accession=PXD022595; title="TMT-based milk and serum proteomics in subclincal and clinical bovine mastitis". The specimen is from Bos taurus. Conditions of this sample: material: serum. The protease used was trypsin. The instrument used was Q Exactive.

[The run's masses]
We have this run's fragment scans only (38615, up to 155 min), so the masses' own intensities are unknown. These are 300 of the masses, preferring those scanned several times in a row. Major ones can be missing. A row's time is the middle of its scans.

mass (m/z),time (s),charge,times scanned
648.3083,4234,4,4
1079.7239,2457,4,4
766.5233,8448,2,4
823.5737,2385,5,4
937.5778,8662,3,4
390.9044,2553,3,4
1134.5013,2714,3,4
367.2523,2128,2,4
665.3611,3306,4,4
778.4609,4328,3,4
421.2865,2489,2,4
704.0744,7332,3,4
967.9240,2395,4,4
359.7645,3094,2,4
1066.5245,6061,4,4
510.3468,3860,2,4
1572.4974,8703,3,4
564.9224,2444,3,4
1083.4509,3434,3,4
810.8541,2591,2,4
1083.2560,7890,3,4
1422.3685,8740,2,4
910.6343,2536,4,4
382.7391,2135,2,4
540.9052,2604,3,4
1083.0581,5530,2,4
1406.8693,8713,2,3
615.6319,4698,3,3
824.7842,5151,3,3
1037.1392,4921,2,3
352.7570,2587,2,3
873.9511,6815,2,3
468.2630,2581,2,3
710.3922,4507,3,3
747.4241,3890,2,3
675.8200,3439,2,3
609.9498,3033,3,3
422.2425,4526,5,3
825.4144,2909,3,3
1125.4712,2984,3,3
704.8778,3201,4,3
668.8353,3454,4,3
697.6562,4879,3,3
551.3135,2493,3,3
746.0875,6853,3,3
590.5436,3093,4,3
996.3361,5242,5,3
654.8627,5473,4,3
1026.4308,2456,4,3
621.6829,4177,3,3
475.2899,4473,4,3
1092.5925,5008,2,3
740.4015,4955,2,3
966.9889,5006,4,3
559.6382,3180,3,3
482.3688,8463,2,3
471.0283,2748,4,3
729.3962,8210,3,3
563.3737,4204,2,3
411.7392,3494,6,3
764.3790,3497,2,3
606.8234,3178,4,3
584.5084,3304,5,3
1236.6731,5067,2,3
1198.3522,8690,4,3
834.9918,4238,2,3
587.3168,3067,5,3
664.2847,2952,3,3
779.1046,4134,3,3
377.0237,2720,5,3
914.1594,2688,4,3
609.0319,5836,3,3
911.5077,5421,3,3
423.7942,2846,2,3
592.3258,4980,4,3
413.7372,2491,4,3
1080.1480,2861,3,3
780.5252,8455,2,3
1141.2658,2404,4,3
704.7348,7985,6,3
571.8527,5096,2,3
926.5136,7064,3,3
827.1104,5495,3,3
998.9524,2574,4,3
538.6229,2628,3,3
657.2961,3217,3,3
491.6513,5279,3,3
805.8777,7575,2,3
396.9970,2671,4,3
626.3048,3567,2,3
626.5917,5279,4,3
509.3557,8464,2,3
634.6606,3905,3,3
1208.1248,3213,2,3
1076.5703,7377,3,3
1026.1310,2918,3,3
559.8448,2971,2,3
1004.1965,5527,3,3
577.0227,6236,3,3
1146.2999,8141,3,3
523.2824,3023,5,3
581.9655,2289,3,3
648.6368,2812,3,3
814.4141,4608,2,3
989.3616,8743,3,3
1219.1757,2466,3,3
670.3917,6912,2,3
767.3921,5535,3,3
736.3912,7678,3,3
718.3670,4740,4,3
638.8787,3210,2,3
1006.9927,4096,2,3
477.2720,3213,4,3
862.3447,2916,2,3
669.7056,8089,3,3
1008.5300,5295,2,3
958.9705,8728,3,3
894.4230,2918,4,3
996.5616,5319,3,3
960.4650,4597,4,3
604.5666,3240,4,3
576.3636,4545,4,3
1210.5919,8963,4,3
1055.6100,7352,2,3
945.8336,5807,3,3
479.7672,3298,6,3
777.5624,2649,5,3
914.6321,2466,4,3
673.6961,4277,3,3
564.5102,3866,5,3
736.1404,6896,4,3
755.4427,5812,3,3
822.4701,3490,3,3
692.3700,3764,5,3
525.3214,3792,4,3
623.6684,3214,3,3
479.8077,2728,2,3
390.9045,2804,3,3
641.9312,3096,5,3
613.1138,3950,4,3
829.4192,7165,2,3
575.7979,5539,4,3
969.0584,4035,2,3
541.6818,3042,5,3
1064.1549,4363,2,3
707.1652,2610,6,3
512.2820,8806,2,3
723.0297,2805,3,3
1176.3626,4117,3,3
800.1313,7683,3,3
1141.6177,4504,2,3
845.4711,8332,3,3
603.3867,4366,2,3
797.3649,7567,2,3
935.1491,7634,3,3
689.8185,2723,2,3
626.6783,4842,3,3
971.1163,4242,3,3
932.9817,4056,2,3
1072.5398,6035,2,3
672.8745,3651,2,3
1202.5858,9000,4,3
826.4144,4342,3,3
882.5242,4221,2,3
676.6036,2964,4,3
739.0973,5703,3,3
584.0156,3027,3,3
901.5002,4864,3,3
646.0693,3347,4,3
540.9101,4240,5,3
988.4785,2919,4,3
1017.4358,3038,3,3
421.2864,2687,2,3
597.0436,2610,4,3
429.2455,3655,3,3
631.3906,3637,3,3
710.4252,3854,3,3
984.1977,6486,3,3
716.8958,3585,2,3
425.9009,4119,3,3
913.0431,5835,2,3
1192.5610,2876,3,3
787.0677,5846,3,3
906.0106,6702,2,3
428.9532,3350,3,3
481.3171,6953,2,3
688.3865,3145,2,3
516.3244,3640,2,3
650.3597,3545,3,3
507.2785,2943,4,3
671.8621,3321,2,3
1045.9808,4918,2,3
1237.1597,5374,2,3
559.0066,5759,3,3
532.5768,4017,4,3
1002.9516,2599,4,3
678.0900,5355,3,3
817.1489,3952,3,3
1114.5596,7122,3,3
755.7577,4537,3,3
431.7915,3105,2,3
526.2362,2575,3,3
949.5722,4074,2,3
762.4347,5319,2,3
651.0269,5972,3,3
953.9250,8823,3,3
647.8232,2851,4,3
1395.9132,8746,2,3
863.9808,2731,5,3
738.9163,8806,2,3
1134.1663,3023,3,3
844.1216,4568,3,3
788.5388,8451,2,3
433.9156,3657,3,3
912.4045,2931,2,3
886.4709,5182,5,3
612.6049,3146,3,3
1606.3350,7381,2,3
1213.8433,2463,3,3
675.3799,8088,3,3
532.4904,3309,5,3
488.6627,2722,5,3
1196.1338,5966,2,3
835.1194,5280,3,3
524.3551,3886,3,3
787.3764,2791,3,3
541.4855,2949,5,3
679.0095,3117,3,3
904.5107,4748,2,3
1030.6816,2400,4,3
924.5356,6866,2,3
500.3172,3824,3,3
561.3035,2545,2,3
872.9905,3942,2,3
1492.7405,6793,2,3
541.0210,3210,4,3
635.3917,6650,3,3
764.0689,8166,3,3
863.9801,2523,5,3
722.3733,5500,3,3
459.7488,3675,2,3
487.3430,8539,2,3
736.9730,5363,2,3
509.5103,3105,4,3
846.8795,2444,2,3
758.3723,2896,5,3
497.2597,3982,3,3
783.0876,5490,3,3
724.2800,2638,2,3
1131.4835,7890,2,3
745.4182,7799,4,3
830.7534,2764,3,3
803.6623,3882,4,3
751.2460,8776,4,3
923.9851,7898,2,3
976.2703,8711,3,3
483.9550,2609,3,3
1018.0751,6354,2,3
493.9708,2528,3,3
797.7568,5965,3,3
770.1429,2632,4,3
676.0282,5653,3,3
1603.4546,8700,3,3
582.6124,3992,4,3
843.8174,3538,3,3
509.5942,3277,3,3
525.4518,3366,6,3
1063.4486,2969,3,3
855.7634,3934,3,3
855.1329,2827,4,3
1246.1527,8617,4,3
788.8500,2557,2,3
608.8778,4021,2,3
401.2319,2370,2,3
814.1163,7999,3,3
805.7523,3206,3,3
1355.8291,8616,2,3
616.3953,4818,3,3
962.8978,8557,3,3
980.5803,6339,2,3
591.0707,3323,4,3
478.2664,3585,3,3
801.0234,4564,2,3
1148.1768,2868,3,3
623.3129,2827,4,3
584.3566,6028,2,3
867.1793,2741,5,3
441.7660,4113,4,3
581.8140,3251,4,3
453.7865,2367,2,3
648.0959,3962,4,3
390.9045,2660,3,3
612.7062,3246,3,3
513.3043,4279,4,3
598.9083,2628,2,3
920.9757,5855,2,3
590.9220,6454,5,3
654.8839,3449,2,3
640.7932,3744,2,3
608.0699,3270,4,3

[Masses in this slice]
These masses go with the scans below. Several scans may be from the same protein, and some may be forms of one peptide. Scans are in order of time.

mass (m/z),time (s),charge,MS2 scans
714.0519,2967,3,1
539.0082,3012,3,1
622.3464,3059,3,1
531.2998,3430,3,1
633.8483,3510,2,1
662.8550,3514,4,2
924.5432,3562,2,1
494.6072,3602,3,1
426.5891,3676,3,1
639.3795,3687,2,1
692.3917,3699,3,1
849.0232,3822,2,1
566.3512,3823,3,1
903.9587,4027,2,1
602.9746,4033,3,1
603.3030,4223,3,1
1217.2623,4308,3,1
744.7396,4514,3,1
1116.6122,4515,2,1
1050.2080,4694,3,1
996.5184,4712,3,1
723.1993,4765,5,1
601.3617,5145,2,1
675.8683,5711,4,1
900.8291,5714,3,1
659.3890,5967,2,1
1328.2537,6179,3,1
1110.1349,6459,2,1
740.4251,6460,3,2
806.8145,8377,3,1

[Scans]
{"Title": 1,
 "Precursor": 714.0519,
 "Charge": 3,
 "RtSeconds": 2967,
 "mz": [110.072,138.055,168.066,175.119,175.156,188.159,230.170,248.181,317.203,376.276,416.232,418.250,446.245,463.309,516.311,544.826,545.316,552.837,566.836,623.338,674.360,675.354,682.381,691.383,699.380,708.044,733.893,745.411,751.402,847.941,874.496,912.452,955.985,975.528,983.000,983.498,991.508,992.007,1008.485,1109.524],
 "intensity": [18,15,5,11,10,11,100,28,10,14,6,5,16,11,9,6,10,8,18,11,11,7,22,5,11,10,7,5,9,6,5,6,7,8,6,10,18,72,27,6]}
Likeliest peptide: (+229.16)-SEVEK(+229.16)TPC(+57.02)QC(+57.02)SK(+229.16)
Estimated probability: 99%
Protein: Ig-like domain-containing protein (A0A3Q1LPG0)
Matched peaks:
376.28  y1
463.31  y2
623.34  y3
751.40  y4
1008.49  y6
1109.52  y7
733.89  y8^2
847.94  y10^2
317.20  b1
446.25  b2
545.32  b3
674.36  b4
516.31  b5^2
566.84  b6^2
418.25  a2
708.04  prec-H2O^3
230.17  whole tag

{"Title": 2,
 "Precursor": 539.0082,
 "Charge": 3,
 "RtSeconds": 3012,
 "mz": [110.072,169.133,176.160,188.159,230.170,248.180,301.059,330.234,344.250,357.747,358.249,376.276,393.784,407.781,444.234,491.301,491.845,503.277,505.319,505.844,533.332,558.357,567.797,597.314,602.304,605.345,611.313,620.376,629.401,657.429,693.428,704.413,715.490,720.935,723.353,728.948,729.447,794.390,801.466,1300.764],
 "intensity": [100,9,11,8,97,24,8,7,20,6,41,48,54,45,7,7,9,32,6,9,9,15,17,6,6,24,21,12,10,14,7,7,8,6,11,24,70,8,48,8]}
Likeliest peptide: (+229.16)-QK(+229.16)VPVNDK(+229.16)
Estimated probability: 99%
Protein: Haptoglobin (HP, Q2TBU0)
Matched peaks:
376.28  y1
491.30  y2
605.35  y3
704.41  y4
801.47  y5
629.40  y7^2
715.49  b2
358.25  b2^2
407.78  b3^2
505.84  b5^2
620.38  b7^2
330.23  a1
533.33  prec-NH3^3
230.17  whole tag

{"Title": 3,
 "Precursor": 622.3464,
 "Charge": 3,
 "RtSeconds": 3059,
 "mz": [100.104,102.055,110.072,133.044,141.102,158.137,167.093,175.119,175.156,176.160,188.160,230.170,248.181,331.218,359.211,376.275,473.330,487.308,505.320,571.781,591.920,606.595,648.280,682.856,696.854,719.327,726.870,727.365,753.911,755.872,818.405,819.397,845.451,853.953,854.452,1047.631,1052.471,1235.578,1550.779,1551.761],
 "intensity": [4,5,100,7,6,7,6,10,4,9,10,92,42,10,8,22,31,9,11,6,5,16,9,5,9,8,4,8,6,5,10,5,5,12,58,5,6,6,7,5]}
Likeliest peptide: (+229.16)-EC(+57.02)EAVC(+57.02)GK(+229.16)PK(+229.16)
Estimated probability: 99%
Protein: Haptoglobin (HP, Q2TBU0)
Matched peaks:
376.28  y1
473.33  y2
1047.63  y5
753.91  y9^2
359.21  b1
648.28  b3
719.33  b4
818.41  b5
696.85  b8^2
331.22  a1
102.06  imm(E)
133.04  imm(C(cam))
230.17  whole tag

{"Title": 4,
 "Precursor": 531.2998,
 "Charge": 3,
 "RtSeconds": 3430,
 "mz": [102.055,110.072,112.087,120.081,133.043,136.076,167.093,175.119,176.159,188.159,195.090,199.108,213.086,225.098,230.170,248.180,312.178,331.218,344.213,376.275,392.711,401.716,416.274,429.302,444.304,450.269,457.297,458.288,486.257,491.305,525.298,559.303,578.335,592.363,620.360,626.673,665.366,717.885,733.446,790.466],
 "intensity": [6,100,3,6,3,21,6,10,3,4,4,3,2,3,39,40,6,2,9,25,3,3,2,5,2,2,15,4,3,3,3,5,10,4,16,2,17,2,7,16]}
Likeliest peptide: (+229.16)-NLYLGHSSDK(+229.16)
Estimated probability: 99%
Protein: Haptoglobin (HP, Q2TBU0)
Matched peaks:
376.28  y1
491.31  y2
578.34  y3
665.37  y4
401.72  y5^2
344.21  b1
457.30  b2
620.36  b3
733.45  b4
790.47  b5
392.71  y5-H2O^2
429.30  a2
592.36  a3
525.30  prec-H2O^3
225.10  internal-HS
110.07  imm(H)
136.08  imm(Y)
230.17  whole tag

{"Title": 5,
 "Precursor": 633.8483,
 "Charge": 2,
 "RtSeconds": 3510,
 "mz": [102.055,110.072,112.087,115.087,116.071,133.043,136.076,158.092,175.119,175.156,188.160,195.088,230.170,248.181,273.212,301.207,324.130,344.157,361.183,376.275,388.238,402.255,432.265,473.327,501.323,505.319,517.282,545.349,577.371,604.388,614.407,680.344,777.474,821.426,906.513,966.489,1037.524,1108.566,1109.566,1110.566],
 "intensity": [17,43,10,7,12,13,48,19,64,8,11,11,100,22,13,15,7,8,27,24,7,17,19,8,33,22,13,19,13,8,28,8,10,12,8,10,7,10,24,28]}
Likeliest peptide: (+229.16)-ATVIYEGER
Estimated probability: 99%
Protein: Beta-2-glycoprotein 1 (APOH, P17690)
Matched peaks:
175.12  y1
361.18  y3
966.49  y8
301.21  b1
402.26  b2
501.32  b3
614.41  b4
777.47  b5
906.51  b6
158.09  y1-NH3
344.16  y3-NH3
273.21  a1
473.33  a3
102.06  imm(E)
112.09  imm(R-NH3)
136.08  imm(Y)
230.17  whole tag

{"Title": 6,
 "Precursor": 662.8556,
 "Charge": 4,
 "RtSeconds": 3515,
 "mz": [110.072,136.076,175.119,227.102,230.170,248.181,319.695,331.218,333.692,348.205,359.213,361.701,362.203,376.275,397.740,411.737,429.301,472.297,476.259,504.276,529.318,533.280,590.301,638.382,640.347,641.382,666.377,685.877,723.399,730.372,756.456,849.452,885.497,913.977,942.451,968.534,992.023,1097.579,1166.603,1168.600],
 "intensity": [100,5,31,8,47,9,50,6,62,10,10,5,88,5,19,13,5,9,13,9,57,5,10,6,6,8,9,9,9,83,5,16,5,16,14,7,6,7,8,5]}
Likeliest peptide: unknown

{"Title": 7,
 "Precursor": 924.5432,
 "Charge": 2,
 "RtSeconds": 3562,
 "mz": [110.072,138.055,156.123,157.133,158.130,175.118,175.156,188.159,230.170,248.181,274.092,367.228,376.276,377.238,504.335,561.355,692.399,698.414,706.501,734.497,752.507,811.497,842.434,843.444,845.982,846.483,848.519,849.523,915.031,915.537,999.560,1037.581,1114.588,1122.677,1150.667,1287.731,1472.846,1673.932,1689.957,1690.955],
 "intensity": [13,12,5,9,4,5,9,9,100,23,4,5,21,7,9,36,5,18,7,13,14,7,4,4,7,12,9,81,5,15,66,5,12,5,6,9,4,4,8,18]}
Likeliest peptide: (+229.16)-FK(+229.16)N(+0.98)GMLHGQK(+229.16)
Estimated probability: 99%
Protein: Beta-2-glycoprotein 1 (APOH, P17690)
Matched peaks:
376.28  y1
504.34  y2
561.36  y3
698.41  y4
811.50  y5
999.56  y7
1114.59  y8
377.24  b1
734.50  b2
849.52  b3
1037.58  b5
1150.67  b6
1287.73  b7
706.50  a2
1122.68  a6
915.54  prec-H2O^2
110.07  imm(H)
230.17  whole tag

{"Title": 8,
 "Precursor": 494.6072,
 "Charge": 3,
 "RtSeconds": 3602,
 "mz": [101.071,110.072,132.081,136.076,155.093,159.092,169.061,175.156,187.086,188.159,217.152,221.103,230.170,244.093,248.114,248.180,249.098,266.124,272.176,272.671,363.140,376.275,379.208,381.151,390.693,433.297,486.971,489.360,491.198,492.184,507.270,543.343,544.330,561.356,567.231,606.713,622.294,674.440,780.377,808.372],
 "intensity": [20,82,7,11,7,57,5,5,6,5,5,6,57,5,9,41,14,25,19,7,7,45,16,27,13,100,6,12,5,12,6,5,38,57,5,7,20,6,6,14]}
Likeliest peptide: IQHQDWLQGK(+229.16)
Estimated probability: 99%
Protein: Ig-like domain-containing protein (A0A3Q1LPG0)
Matched peaks:
376.28  y1
433.30  y2
217.15  y2^2
561.36  y3
674.44  y4
379.21  b3
507.27  b4
622.29  b5
808.37  b6
543.34  y3-H2O
544.33  y3-NH3
272.67  y3-NH3^2
780.38  a6
244.09  internal-QD
266.12  internal-QH
381.15  internal-HQD
567.23  internal-HQDW
101.07  imm(Q)
110.07  imm(H)
159.09  imm(W)
230.17  whole tag

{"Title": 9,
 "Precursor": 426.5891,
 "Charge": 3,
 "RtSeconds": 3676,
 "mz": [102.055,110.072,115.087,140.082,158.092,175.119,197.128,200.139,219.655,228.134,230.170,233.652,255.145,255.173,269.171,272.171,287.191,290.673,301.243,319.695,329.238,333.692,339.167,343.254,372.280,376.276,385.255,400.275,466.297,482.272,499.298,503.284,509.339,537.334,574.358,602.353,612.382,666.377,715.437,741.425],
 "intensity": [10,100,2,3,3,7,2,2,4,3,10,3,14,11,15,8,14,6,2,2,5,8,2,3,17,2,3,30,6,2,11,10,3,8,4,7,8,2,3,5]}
Likeliest peptide: (+229.16)-GIHELNLPR
Estimated probability: 99%
Protein: Serpin A3-8 (SERPINA3-8, A6QPQ2)
Matched peaks:
175.12  y1
272.17  y2
385.26  y3
499.30  y4
612.38  y5
741.43  y6
287.19  b1
400.28  b2
537.33  b3
269.17  b3^2
666.38  b4
333.69  b4^2
158.09  y1-NH3
255.15  y2-NH3
482.27  y4-NH3
372.28  a2
509.34  a3
200.14  internal-LN-CO
228.13  internal-LN
102.06  imm(E)
110.07  imm(H)
230.17  whole tag

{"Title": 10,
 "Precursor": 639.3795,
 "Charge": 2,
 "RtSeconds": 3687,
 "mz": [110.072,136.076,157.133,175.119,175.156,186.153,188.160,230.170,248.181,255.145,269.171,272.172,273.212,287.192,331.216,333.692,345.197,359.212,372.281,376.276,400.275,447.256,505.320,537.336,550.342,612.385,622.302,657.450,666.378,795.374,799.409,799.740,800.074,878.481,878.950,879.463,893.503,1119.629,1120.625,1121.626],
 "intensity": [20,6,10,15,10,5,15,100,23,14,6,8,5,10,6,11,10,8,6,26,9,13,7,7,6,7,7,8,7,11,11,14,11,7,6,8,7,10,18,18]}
The same neutral mass as scan 9, at another charge and at about the same time. The peaks in common include scan 9's b1, b2, b3, b4, b4^2, y1, y2 and y5.
Likeliest peptide: (+229.16)-GIHELNLPR
Estimated probability: 99%
Protein: Serpin A3-8 (SERPINA3-8, A6QPQ2)
Matched peaks:
175.12  y1
272.17  y2
612.39  y5
878.48  y7
287.19  b1
400.28  b2
537.34  b3
666.38  b4
333.69  b4^2
893.50  b6
447.26  b6^2
255.15  y2-NH3
372.28  a2
110.07  imm(H)
230.17  whole tag

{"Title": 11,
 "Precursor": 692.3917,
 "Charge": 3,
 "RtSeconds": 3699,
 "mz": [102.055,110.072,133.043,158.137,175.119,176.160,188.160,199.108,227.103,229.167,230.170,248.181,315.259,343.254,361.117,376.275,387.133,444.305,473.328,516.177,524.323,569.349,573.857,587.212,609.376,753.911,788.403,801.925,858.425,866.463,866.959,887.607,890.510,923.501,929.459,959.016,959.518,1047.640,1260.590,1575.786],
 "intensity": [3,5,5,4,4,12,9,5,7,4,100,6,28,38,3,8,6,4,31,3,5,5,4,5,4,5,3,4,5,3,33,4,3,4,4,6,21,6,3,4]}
Relative to scan 3, the neutral mass is about 210.14 Da heavier. The peaks in common include that scan's y1, y2, y5 and y9^2. Moved by the same mass, divided by the ion's charge: that scan's b1 to 569.35 (b3 here), b3 to 858.43 (b5 here), b4 to 929.46 (b6 here), b8^2 to 801.93 (b10^2 here).
Likeliest peptide: (+229.16)-LPEC(+57.02)EAVC(+57.02)GK(+229.16)PK(+229.16)
Estimated probability: 99%
Protein: Haptoglobin (HP, Q2TBU0)
Matched peaks:
376.28  y1
473.33  y2
887.61  y4
444.31  y4^2
1047.64  y5
524.32  y5^2
573.86  y6^2
609.38  y7^2
753.91  y9^2
866.96  y11^2
343.25  b1
569.35  b3
858.43  b5
929.46  b6
801.93  b10^2
315.26  a1
199.11  internal-PE-CO
227.10  internal-PE
361.12  internal-C(+57.02)EA
387.13  internal-PEC(+57.02)
516.18  internal-PEC(+57.02)E
587.21  internal-PEC(+57.02)EA
102.06  imm(E)
133.04  imm(C(cam))
230.17  whole tag

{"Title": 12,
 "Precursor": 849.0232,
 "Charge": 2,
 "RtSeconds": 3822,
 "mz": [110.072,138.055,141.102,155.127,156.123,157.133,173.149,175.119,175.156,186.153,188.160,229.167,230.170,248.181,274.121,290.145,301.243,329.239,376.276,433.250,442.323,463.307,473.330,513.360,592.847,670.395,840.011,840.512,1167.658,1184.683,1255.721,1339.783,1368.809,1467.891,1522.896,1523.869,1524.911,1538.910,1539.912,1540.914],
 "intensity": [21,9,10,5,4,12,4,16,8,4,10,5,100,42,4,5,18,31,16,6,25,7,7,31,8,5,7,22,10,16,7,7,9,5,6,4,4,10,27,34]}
Likeliest peptide: (+229.16)-VLAPPREELSK(+229.16)
Estimated probability: 99%
Protein: Ig-like domain-containing protein (A0A3Q1LPG0)
Matched peaks:
376.28  y1
463.31  y2
1184.68  y8
592.85  y8^2
1255.72  y9
1368.81  y10
329.24  b1
442.32  b2
513.36  b3
1167.66  y8-NH3
301.24  a1
840.01  prec-H2O^2
840.51  prec-NH3^2
230.17  whole tag

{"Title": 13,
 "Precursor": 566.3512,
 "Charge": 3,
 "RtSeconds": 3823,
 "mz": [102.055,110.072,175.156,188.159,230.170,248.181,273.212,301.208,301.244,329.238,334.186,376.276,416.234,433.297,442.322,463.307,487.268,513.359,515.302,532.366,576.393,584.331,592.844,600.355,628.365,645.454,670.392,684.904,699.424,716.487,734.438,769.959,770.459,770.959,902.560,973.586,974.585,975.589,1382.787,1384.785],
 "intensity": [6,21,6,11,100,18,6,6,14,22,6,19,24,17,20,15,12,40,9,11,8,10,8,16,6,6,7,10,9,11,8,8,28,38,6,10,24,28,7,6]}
The same neutral mass as scan 12, in a different charge state and at about the same time. The peaks in common include scan 12's b1, b2, b3, y1, y2 and y8^2.
Likeliest peptide: (+229.16)-VLAPPREELSK(+229.16)
Estimated probability: 99%
Protein: Ig-like domain-containing protein (A0A3Q1LPG0)
Matched peaks:
376.28  y1
463.31  y2
576.39  y3
592.84  y8^2
628.37  y9^2
684.90  y10^2
329.24  b1
442.32  b2
513.36  b3
584.33  y8-NH3^2
975.59  b7-NH3
301.24  a1
102.06  imm(E)
230.17  whole tag

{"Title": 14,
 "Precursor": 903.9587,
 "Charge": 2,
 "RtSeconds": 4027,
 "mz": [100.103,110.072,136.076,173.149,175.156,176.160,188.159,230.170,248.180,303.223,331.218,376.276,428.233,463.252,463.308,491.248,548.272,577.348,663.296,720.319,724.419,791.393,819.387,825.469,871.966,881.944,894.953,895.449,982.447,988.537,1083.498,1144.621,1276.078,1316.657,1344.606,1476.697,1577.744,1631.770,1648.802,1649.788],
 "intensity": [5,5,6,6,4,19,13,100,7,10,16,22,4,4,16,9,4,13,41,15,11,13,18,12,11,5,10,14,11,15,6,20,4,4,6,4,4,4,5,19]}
Likeliest peptide: (+229.16)-TC(+57.02)GDGVYTFNSK(+229.16)
Estimated probability: 99%
Protein: Haptoglobin (HP, Q2TBU0)
Matched peaks:
376.28  y1
463.31  y2
577.35  y3
724.42  y4
825.47  y5
988.54  y6
1144.62  y8
1316.66  y10
1476.70  y11
331.22  b1
491.25  b2
548.27  b3
663.30  b4
720.32  b5
819.39  b6
982.45  b7
1083.50  b8
1344.61  b10
303.22  a1
463.25  a2
791.39  a6
894.95  prec-H2O^2
895.45  prec-NH3^2
136.08  imm(Y)
230.17  whole tag

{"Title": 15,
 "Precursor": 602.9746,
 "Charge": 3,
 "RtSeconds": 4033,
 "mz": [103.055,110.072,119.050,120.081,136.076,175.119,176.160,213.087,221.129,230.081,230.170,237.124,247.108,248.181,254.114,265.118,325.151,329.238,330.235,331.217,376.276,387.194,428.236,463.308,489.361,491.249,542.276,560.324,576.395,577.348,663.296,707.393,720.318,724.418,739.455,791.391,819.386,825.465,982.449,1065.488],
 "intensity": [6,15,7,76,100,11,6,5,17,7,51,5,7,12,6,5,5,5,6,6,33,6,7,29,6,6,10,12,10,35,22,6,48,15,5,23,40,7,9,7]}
The same neutral mass as scan 14, in a different charge state and at about the same time. Recurring here: that scan's b5, b6, b7, y1, y2, y3, y4 and y5.
Likeliest peptide: (+229.16)-TC(+57.02)GDGVYTFNSK(+229.16)
Estimated probability: 99%
Protein: Haptoglobin (HP, Q2TBU0)
Matched peaks:
376.28  y1
463.31  y2
577.35  y3
724.42  y4
825.47  y5
331.22  b1
491.25  b2
663.30  b4
720.32  b5
819.39  b6
982.45  b7
560.32  y3-NH3
707.39  y4-NH3
1065.49  b8-H2O
791.39  a6
237.12  internal-YT-CO
247.11  internal-YT-H2O
265.12  internal-YT
120.08  imm(F)
136.08  imm(Y)
230.17  whole tag

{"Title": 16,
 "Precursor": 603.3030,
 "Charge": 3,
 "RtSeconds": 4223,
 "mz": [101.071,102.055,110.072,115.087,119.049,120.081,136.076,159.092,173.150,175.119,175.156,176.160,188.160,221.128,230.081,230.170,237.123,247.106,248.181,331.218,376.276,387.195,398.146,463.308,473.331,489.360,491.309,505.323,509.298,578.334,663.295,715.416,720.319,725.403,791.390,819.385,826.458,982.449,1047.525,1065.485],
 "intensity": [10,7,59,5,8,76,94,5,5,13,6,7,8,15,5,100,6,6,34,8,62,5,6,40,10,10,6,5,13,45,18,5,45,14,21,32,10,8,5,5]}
Compared with scan 14, the neutral mass is about 0.98 Da heavier. The peaks in common include that scan's b1, b4, b5, b6, b7, y1 and y2. Shifted by that mass: that scan's y3 to 578.33, y4 to 725.40, y5 to 826.46.
Likeliest peptide: (+229.16)-TC(+57.02)GDGVYTFN(+0.98)SK(+229.16)
Estimated probability: 99%
Protein: Haptoglobin (HP, Q2TBU0)
Matched peaks:
376.28  y1
463.31  y2
578.33  y3
725.40  y4
826.46  y5
331.22  b1
663.30  b4
720.32  b5
819.39  b6
982.45  b7
1065.49  b8-H2O
791.39  a6
120.08  imm(F)
136.08  imm(Y)
230.17  whole tag

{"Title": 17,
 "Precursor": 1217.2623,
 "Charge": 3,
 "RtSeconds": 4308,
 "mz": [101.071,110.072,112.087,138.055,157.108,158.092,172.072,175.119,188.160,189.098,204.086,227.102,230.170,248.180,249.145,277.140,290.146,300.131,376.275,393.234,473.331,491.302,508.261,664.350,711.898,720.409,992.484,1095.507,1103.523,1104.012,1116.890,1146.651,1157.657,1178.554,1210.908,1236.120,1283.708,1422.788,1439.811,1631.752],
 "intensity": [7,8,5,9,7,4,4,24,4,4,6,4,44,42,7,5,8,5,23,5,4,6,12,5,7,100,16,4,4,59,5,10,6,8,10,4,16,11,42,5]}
Likeliest peptide: (+229.16)-NGQPESEDK(+229.16)YHTTAPQLDADGSYFLYSR as its M+2 isotope
Estimated probability: 45%
Other possibilities: (+229.16)-N(+0.98)GQPESEDK(+229.16)YHTTAPQLDADGSYFLYSR as its M+1 isotope, 10%; something unlisted, 45%
Protein: Ig-like domain-containing protein (A0A3Q1LPG0), if the peptide is right
Matched peaks (first sequence):
175.12  y1
992.48  y8
1178.55  y10
1631.75  y14
157.11  y1-H2O
158.09  y1-NH3
1210.91  prec-NH3^3
101.07  imm(Q)
110.07  imm(H)
112.09  imm(R-NH3)
230.17  whole tag

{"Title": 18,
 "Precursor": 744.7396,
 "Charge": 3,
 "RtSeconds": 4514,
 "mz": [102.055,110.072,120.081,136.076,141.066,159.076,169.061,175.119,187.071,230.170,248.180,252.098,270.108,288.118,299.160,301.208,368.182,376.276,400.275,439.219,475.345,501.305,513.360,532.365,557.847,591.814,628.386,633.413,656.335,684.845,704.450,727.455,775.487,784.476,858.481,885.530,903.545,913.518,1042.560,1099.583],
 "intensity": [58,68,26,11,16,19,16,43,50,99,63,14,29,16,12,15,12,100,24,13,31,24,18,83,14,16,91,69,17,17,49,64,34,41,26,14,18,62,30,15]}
Likeliest peptide: (+229.16)-AVLDVGEEGTEGAAATGVK(+229.16)
Estimated probability: 99%
Protein: Serpin A3-8 (SERPINA3-8, A6QPQ2)
Matched peaks:
376.28  y1
475.35  y2
532.37  y3
633.41  y4
704.45  y5
775.49  y6
903.55  y8
301.21  b1
400.28  b2
513.36  b3
628.39  b4
727.46  b5
784.48  b6
913.52  b7
1042.56  b8
1099.58  b9
885.53  y8-H2O
141.07  internal-GT-H2O
159.08  internal-GT
169.06  internal-GE-H2O
187.07  internal-GE
270.11  internal-EGT-H2O
288.12  internal-EGT
102.06  imm(E)
230.17  whole tag

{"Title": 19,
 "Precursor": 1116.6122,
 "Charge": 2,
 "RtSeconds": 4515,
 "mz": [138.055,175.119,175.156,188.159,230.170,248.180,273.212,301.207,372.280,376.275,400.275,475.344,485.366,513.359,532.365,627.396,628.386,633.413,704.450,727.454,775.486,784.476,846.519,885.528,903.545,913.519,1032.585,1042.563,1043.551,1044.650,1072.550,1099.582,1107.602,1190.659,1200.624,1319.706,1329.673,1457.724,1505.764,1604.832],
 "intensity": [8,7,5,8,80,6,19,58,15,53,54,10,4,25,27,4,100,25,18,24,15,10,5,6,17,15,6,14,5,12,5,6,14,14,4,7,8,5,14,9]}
The same neutral mass as scan 18, at another charge and at about the same time. The peaks in common include that scan's b9, y1, y2, y3, y4, y5, y6 and y8.
Likeliest peptide: (+229.16)-AVLDVGEEGTEGAAATGVK(+229.16)
Estimated probability: 99%
Protein: Serpin A3-8 (SERPINA3-8, A6QPQ2)
Matched peaks:
376.28  y1
475.34  y2
532.37  y3
633.41  y4
704.45  y5
775.49  y6
846.52  y7
903.55  y8
1032.59  y9
1190.66  y11
1319.71  y12
1505.76  y14
1604.83  y15
301.21  b1
400.28  b2
513.36  b3
628.39  b4
727.45  b5
784.48  b6
913.52  b7
1042.56  b8
1099.58  b9
1200.62  b10
1329.67  b11
1457.72  b13
885.53  y8-H2O
273.21  a1
372.28  a2
485.37  a3
1107.60  prec-H2O^2
230.17  whole tag

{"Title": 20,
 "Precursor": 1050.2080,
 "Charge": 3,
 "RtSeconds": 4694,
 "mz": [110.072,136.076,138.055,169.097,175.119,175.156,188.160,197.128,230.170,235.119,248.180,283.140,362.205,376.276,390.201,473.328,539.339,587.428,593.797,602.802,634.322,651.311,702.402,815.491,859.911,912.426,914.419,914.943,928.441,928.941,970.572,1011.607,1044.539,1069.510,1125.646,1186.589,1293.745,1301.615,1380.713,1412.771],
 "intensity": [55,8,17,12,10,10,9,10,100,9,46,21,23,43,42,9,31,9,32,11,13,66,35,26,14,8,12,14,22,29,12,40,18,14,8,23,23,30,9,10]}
Likeliest peptide: (+229.16)-C(+57.02)PFPSRPDN(+0.98)GFVNHPANPVLYYK(+229.16)
Estimated probability: 99%
Protein: Beta-2-glycoprotein 1 (APOH, P17690)
Matched peaks:
376.28  y1
539.34  y2
702.40  y3
815.49  y4
1011.61  y6
1125.65  y7
1293.75  y9
390.20  b1
634.32  b3
1186.59  b8
593.80  b8^2
1301.62  b9
651.31  b9^2
859.91  b13^2
928.44  b14^2
1069.51  b17^2
362.21  a1
1044.54  prec-NH3^3
169.10  internal-PA
197.13  internal-PV
235.12  internal-HP
283.14  internal-PAN
110.07  imm(H)
136.08  imm(Y)
230.17  whole tag
928.94  b14^2 iso1

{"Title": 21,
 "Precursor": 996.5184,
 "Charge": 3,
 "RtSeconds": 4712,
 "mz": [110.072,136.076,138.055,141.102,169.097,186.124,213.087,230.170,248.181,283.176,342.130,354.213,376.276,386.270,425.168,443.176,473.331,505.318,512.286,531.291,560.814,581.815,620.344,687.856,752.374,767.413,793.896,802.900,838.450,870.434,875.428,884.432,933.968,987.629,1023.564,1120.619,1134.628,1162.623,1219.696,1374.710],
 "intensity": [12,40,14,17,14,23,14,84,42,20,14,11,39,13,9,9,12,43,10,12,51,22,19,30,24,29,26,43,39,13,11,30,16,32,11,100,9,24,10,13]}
Likeliest peptide: (+229.16)-TYEPGEQIVFSC(+57.02)QPGYVSRGGIRR as its M+2 isotope
Estimated probability: 40%
Other possibilities: something unlisted, 60%
Protein: Beta-2-glycoprotein 1 (APOH, P17690), if the peptide is right
Matched peaks:
1120.62  y10
560.81  y10^2
870.43  y15^2
136.08  imm(Y)
230.17  whole tag

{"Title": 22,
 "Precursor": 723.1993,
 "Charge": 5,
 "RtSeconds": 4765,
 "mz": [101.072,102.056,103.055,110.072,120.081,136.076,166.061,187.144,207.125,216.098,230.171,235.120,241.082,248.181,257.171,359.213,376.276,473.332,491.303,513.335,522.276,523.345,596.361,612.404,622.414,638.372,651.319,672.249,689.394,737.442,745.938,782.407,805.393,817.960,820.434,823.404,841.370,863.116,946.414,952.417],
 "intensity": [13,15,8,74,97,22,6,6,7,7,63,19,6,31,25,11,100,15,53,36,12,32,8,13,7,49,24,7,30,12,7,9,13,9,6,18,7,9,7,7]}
Likeliest peptide: (+229.16)-K(+229.16)VFTQEADLSGITDDHELEVSQVVHK(+229.16)
Estimated probability: 90%
Protein: Serpin A3-8 (SERPINA3-8, A6QPQ2)
Matched peaks:
376.28  y1
513.34  y2
257.17  y2^2
612.40  y3
596.36  b6^2
689.39  b8^2
745.94  b9^2
817.96  b11^2
782.41  b17^3
863.12  b19^3
216.10  internal-SQ
101.07  imm(Q)
102.06  imm(E)
110.07  imm(H)
120.08  imm(F)
230.17  whole tag

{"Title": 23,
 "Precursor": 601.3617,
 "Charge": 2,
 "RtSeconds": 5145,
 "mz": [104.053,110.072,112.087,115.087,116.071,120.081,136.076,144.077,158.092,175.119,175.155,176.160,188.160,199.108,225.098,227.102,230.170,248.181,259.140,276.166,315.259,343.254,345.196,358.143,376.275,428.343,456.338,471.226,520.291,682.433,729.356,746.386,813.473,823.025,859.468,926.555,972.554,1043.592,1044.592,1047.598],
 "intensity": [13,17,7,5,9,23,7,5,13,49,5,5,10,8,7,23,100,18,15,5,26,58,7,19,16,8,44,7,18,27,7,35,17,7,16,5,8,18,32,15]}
Likeliest peptide: (+229.16)-LIPEMLTR
Estimated probability: 99%
Protein: Serpin A3-8 (SERPINA3-8, A6QPQ2)
Matched peaks:
175.12  y1
276.17  y2
520.29  y4
746.39  y6
859.47  y7
343.25  b1
456.34  b2
682.43  b4
813.47  b5
926.56  b6
158.09  y1-NH3
259.14  y2-NH3
729.36  y6-NH3
315.26  a1
428.34  a2
199.11  internal-PE-CO
227.10  internal-PE
358.14  internal-PEM
471.23  internal-IPEM
104.05  imm(M)
112.09  imm(R-NH3)
230.17  whole tag

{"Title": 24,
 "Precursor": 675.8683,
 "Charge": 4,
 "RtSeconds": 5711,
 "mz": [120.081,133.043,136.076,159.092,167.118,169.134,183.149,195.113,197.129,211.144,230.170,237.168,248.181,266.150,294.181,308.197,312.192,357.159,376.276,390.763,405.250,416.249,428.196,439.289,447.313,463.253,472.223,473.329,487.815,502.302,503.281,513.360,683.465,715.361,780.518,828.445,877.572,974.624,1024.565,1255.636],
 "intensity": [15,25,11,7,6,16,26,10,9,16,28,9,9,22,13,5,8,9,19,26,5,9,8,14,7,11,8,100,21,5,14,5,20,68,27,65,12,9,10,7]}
Likeliest peptide: (+229.16)-WSPDLPVC(+57.02)APITC(+57.02)PPPPIPK(+229.16)
Estimated probability: 90%
Protein: Beta-2-glycoprotein 1 (APOH, P17690)
Matched peaks:
376.28  y1
473.33  y2
237.17  y2^2
683.47  y4
780.52  y5
390.76  y5^2
877.57  y6
439.29  y6^2
974.62  y7
487.82  y7^2
416.25  b1
503.28  b2
715.36  b4
828.45  b5
1024.57  b7
1255.64  b9
167.12  internal-PP-CO
169.13  internal-PV-CO
183.15  internal-LP-CO
195.11  internal-PP
197.13  internal-PV
211.14  internal-LP
294.18  internal-PIT-H2O
308.20  internal-PPI
312.19  internal-PIT
357.16  internal-PVC(+57.02)
405.25  internal-PPPI
428.20  internal-PVC(+57.02)A
472.22  internal-PITC(+57.02)
502.30  internal-PPPPI
133.04  imm(C(cam))
159.09  imm(W)
230.17  whole tag

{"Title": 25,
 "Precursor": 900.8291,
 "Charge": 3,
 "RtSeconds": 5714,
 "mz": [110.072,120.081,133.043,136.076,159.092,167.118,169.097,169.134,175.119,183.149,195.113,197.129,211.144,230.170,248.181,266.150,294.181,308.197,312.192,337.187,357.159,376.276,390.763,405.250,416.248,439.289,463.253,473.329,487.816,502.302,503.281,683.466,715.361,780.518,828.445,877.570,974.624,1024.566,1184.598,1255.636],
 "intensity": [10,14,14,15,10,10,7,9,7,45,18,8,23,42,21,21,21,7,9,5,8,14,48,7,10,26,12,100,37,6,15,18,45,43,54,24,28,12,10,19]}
Same neutral mass as scan 24, at another charge and at about the same time. The peaks in common include scan 24's y2, y4, y5, y5^2, y6, y6^2, y7 and y7^2.
Likeliest peptide: (+229.16)-WSPDLPVC(+57.02)APITC(+57.02)PPPPIPK(+229.16)
Estimated probability: 99%
Protein: Beta-2-glycoprotein 1 (APOH, P17690)
Matched peaks:
376.28  y1
473.33  y2
683.47  y4
780.52  y5
390.76  y5^2
877.57  y6
439.29  y6^2
974.62  y7
487.82  y7^2
416.25  b1
503.28  b2
715.36  b4
828.45  b5
1024.57  b7
1184.60  b8
1255.64  b9
167.12  internal-PP-CO
169.10  internal-AP
169.13  internal-PV-CO
183.15  internal-LP-CO
195.11  internal-PP
197.13  internal-PV
211.14  internal-LP
294.18  internal-PIT-H2O
308.20  internal-PPI
312.19  internal-PIT
357.16  internal-PVC(+57.02)
405.25  internal-PPPI
502.30  internal-PPPPI
133.04  imm(C(cam))
159.09  imm(W)
230.17  whole tag

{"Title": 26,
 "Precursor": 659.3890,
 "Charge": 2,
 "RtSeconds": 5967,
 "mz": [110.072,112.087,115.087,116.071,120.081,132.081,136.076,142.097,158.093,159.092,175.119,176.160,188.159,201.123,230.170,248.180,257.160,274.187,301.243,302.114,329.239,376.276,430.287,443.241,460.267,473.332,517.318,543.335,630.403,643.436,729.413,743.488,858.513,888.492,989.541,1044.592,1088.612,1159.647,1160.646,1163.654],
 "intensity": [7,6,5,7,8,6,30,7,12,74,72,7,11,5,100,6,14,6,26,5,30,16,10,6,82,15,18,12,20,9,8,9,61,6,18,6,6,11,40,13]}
Likeliest peptide: (+229.16)-VTSILDWVR
Estimated probability: 99%
Protein: Haptoglobin (HP, Q2TBU0)
Matched peaks:
175.12  y1
274.19  y2
460.27  y3
888.49  y7
989.54  y8
329.24  b1
430.29  b2
517.32  b3
630.40  b4
743.49  b5
858.51  b6
1044.59  b7
158.09  y1-NH3
257.16  y2-NH3
443.24  y3-NH3
301.24  a1
201.12  internal-SI
302.11  internal-DW
112.09  imm(R-NH3)
159.09  imm(W)
230.17  whole tag

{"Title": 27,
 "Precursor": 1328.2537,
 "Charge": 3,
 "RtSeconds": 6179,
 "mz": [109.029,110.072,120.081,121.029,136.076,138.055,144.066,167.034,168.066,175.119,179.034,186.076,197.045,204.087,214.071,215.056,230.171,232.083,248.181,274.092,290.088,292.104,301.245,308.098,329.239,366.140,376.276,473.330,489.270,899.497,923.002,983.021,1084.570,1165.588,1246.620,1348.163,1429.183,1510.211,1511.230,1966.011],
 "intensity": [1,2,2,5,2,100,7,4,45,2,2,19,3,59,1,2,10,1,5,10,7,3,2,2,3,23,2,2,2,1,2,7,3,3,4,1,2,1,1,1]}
Likeliest peptide: (+229.16)-VC(+57.02)PFAGILEN(+2220.77)GTVR
Estimated probability: 90%
Protein: Beta-2-glycoprotein 1 (APOH, P17690)
Matched peaks:
175.12  y1
329.24  b1
489.27  b2
301.25  a1
138.06  HexNAc fragment
144.07  HexNAc fragment
168.07  HexNAc-2H2O
186.08  HexNAc-H2O
204.09  HexNAc
274.09  NeuAc-H2O
290.09  NeuGc-H2O
292.10  NeuAc
308.10  NeuGc
366.14  HexHexNAc
983.02  Y1^2
1084.57  Y2^2
1165.59  Y3^2
1246.62  Y4^2
120.08  imm(F)
230.17  whole tag

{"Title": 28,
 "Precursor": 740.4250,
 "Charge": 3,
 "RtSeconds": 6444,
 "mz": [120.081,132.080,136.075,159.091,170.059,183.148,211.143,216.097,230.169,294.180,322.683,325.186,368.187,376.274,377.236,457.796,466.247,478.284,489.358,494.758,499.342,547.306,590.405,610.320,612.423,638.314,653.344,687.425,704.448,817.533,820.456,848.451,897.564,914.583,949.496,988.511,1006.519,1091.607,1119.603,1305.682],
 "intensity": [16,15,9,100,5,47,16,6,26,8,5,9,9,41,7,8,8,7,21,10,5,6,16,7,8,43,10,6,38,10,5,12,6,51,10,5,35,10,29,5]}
Likeliest peptide: (+229.16)-FTC(+57.02)PLTGLWPINTLK(+229.16)
Estimated probability: 99%
Protein: Beta-2-glycoprotein 1 (APOH, P17690)
Matched peaks:
376.27  y1
489.36  y2
590.41  y3
704.45  y4
817.53  y5
914.58  y6
457.80  y6^2
377.24  b1
478.28  b2
638.31  b3
848.45  b5
949.50  b6
1006.52  b7
1119.60  b8
1305.68  b9
687.43  y4-NH3
897.56  y6-NH3
988.51  b7-H2O
610.32  a3
820.46  a5
1091.61  a8
183.15  internal-PL-CO
211.14  internal-PL
216.10  internal-NT
325.19  internal-PIN
120.08  imm(F)
159.09  imm(W)
230.17  whole tag

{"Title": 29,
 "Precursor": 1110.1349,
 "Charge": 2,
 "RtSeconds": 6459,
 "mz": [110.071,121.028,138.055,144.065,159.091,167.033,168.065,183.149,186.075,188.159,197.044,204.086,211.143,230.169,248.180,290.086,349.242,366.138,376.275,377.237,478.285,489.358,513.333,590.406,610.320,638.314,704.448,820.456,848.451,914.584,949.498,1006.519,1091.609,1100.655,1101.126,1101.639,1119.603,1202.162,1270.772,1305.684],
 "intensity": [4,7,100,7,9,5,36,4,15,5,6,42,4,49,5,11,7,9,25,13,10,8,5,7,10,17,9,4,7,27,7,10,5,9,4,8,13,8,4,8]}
Same neutral mass as scan 28, at another charge and at about the same time. The peaks in common include scan 28's b7, b8, b9, y1, y2, y3, y4 and y6.
Likeliest peptide: (+229.16)-FTC(+57.02)PLTGLWPINTLK(+229.16)
Estimated probability: 99%
Protein: Beta-2-glycoprotein 1 (APOH, P17690)
Matched peaks:
376.28  y1
489.36  y2
590.41  y3
704.45  y4
914.58  y6
1100.66  y7
1270.77  y9
377.24  b1
478.29  b2
638.31  b3
848.45  b5
949.50  b6
1006.52  b7
1119.60  b8
1305.68  b9
349.24  a1
610.32  a3
820.46  a5
1091.61  a8
1101.13  prec-H2O^2
159.09  imm(W)
230.17  whole tag

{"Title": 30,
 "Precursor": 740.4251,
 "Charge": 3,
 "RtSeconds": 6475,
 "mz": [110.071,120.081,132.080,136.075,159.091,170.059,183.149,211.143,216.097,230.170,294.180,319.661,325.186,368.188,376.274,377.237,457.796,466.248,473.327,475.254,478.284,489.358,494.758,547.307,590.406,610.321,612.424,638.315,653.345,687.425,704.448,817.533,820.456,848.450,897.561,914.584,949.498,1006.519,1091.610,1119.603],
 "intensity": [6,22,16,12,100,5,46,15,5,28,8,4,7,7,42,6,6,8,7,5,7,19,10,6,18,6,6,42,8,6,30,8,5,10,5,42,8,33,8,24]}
The same precursor as scan 28. Recurring here: scan 28's b8, y1, y2, y3, y4, y5, y6 and y6^2.
Likeliest peptide: (+229.16)-FTC(+57.02)PLTGLWPINTLK(+229.16)
Estimated probability: 99%
Protein: Beta-2-glycoprotein 1 (APOH, P17690)
Matched peaks:
376.27  y1
489.36  y2
590.41  y3
704.45  y4
817.53  y5
914.58  y6
457.80  y6^2
377.24  b1
478.28  b2
638.32  b3
848.45  b5
949.50  b6
1006.52  b7
1119.60  b8
687.43  y4-NH3
897.56  y6-NH3
610.32  a3
820.46  a5
1091.61  a8
183.15  internal-PL-CO
211.14  internal-PL
216.10  internal-NT
325.19  internal-PIN
120.08  imm(F)
159.09  imm(W)
230.17  whole tag

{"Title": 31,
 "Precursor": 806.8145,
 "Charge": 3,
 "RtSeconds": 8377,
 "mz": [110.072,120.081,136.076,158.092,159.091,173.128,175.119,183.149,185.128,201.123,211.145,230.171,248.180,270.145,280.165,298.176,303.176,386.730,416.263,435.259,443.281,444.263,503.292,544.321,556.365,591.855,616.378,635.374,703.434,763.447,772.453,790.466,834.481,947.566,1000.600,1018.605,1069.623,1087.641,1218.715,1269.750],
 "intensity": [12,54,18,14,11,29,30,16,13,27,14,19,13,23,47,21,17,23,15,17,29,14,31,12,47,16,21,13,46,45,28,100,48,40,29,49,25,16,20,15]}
Likeliest peptide: (+229.16)-NVIFSPLSISIALAFLSLGAR
Estimated probability: 99%
Protein: Serpin A3-8 (SERPINA3-8, A6QPQ2)
Matched peaks:
175.12  y1
303.18  y3
416.26  y4
503.29  y5
616.38  y6
763.45  y7
834.48  y8
947.57  y9
1018.61  y10
1218.72  y12
443.28  b2
556.37  b3
703.43  b4
790.47  b5
1000.60  b7
1087.64  b8
158.09  y1-NH3
772.45  b5-H2O
1069.62  b8-H2O
1269.75  b10-H2O
173.13  internal-LS-CO
183.15  internal-PL-CO
185.13  internal-IA
201.12  internal-LS
211.15  internal-PL
280.17  internal-SPL-H2O
298.18  internal-SPL
120.08  imm(F)
230.17  whole tag

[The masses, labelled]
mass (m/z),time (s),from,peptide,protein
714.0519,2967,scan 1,(+229.16)-SEVEK(+229.16)TPC(+57.02)QC(+57.02)SK(+229.16),Ig-like domain-containing protein (A0A3Q1LPG0)
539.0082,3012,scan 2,(+229.16)-QK(+229.16)VPVNDK(+229.16),HP
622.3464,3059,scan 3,(+229.16)-EC(+57.02)EAVC(+57.02)GK(+229.16)PK(+229.16),HP
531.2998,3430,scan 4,(+229.16)-NLYLGHSSDK(+229.16),HP
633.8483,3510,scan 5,(+229.16)-ATVIYEGER,APOH
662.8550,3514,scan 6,unknown,-
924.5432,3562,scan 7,(+229.16)-FK(+229.16)N(+0.98)GMLHGQK(+229.16),APOH
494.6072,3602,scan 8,IQHQDWLQGK(+229.16),Ig-like domain-containing protein (A0A3Q1LPG0)
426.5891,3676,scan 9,(+229.16)-GIHELNLPR,SERPINA3-8
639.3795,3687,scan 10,(+229.16)-GIHELNLPR,SERPINA3-8
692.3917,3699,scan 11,(+229.16)-LPEC(+57.02)EAVC(+57.02)GK(+229.16)PK(+229.16),HP
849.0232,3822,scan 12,(+229.16)-VLAPPREELSK(+229.16),Ig-like domain-containing protein (A0A3Q1LPG0)
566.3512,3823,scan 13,(+229.16)-VLAPPREELSK(+229.16),Ig-like domain-containing protein (A0A3Q1LPG0)
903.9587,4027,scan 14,(+229.16)-TC(+57.02)GDGVYTFNSK(+229.16),HP
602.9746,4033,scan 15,(+229.16)-TC(+57.02)GDGVYTFNSK(+229.16),HP
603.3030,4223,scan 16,(+229.16)-TC(+57.02)GDGVYTFN(+0.98)SK(+229.16),HP
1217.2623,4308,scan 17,(+229.16)-NGQPESEDK(+229.16)YHTTAPQLDADGSYFLYSR as its M+2 isotope (only a guess),"Ig-like domain-containing protein (A0A3Q1LPG0), if the peptide is right"
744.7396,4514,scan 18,(+229.16)-AVLDVGEEGTEGAAATGVK(+229.16),SERPINA3-8
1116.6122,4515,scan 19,(+229.16)-AVLDVGEEGTEGAAATGVK(+229.16),SERPINA3-8
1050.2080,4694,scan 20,(+229.16)-C(+57.02)PFPSRPDN(+0.98)GFVNHPANPVLYYK(+229.16),APOH
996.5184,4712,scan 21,(+229.16)-TYEPGEQIVFSC(+57.02)QPGYVSRGGIRR as its M+2 isotope (only a guess),"APOH, if the peptide is right"
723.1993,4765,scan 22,(+229.16)-K(+229.16)VFTQEADLSGITDDHELEVSQVVHK(+229.16),SERPINA3-8
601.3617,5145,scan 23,(+229.16)-LIPEMLTR,SERPINA3-8
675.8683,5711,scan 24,(+229.16)-WSPDLPVC(+57.02)APITC(+57.02)PPPPIPK(+229.16),APOH
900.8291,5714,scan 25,(+229.16)-WSPDLPVC(+57.02)APITC(+57.02)PPPPIPK(+229.16),APOH
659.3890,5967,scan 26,(+229.16)-VTSILDWVR,HP
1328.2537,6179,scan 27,(+229.16)-VC(+57.02)PFAGILEN(+2220.77)GTVR,APOH
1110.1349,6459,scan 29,(+229.16)-FTC(+57.02)PLTGLWPINTLK(+229.16),APOH
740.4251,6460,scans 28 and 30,(+229.16)-FTC(+57.02)PLTGLWPINTLK(+229.16),APOH
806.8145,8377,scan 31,(+229.16)-NVIFSPLSISIALAFLSLGAR,SERPINA3-8

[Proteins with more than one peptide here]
- Scans 1, 8, 12 and 13: 3 peptides of Ig-like domain-containing protein (A0A3Q1LPG0). These scans cover residues 123-134, 212-221 and 254-264 of its 423 residues. Scan 17 may belong here too.
- Scans 2, 3, 4, 11, 14, 15, 16 and 26: 6 peptides of Haptoglobin (HP, Q2TBU0). These scans cover residues 114-125, 137-148, 198-207, 249-256 and 387-395 of its 401 residues.
- Scans 5, 7, 20, 24, 25, 27, 28, 29 and 30: 6 peptides of Beta-2-glycoprotein 1 (APOH, P17690). These scans cover residues 64-78, 83-96, 130-149, 205-227, 271-279 and 286-295 of its 345 residues. Scan 21 may belong here too.
- Scans 9, 10, 18, 19, 22, 23 and 31: 5 peptides of Serpin A3-8 (SERPINA3-8, A6QPQ2). These scans cover residues 69-89, 288-295, 304-312 and 332-376 of its 418 residues.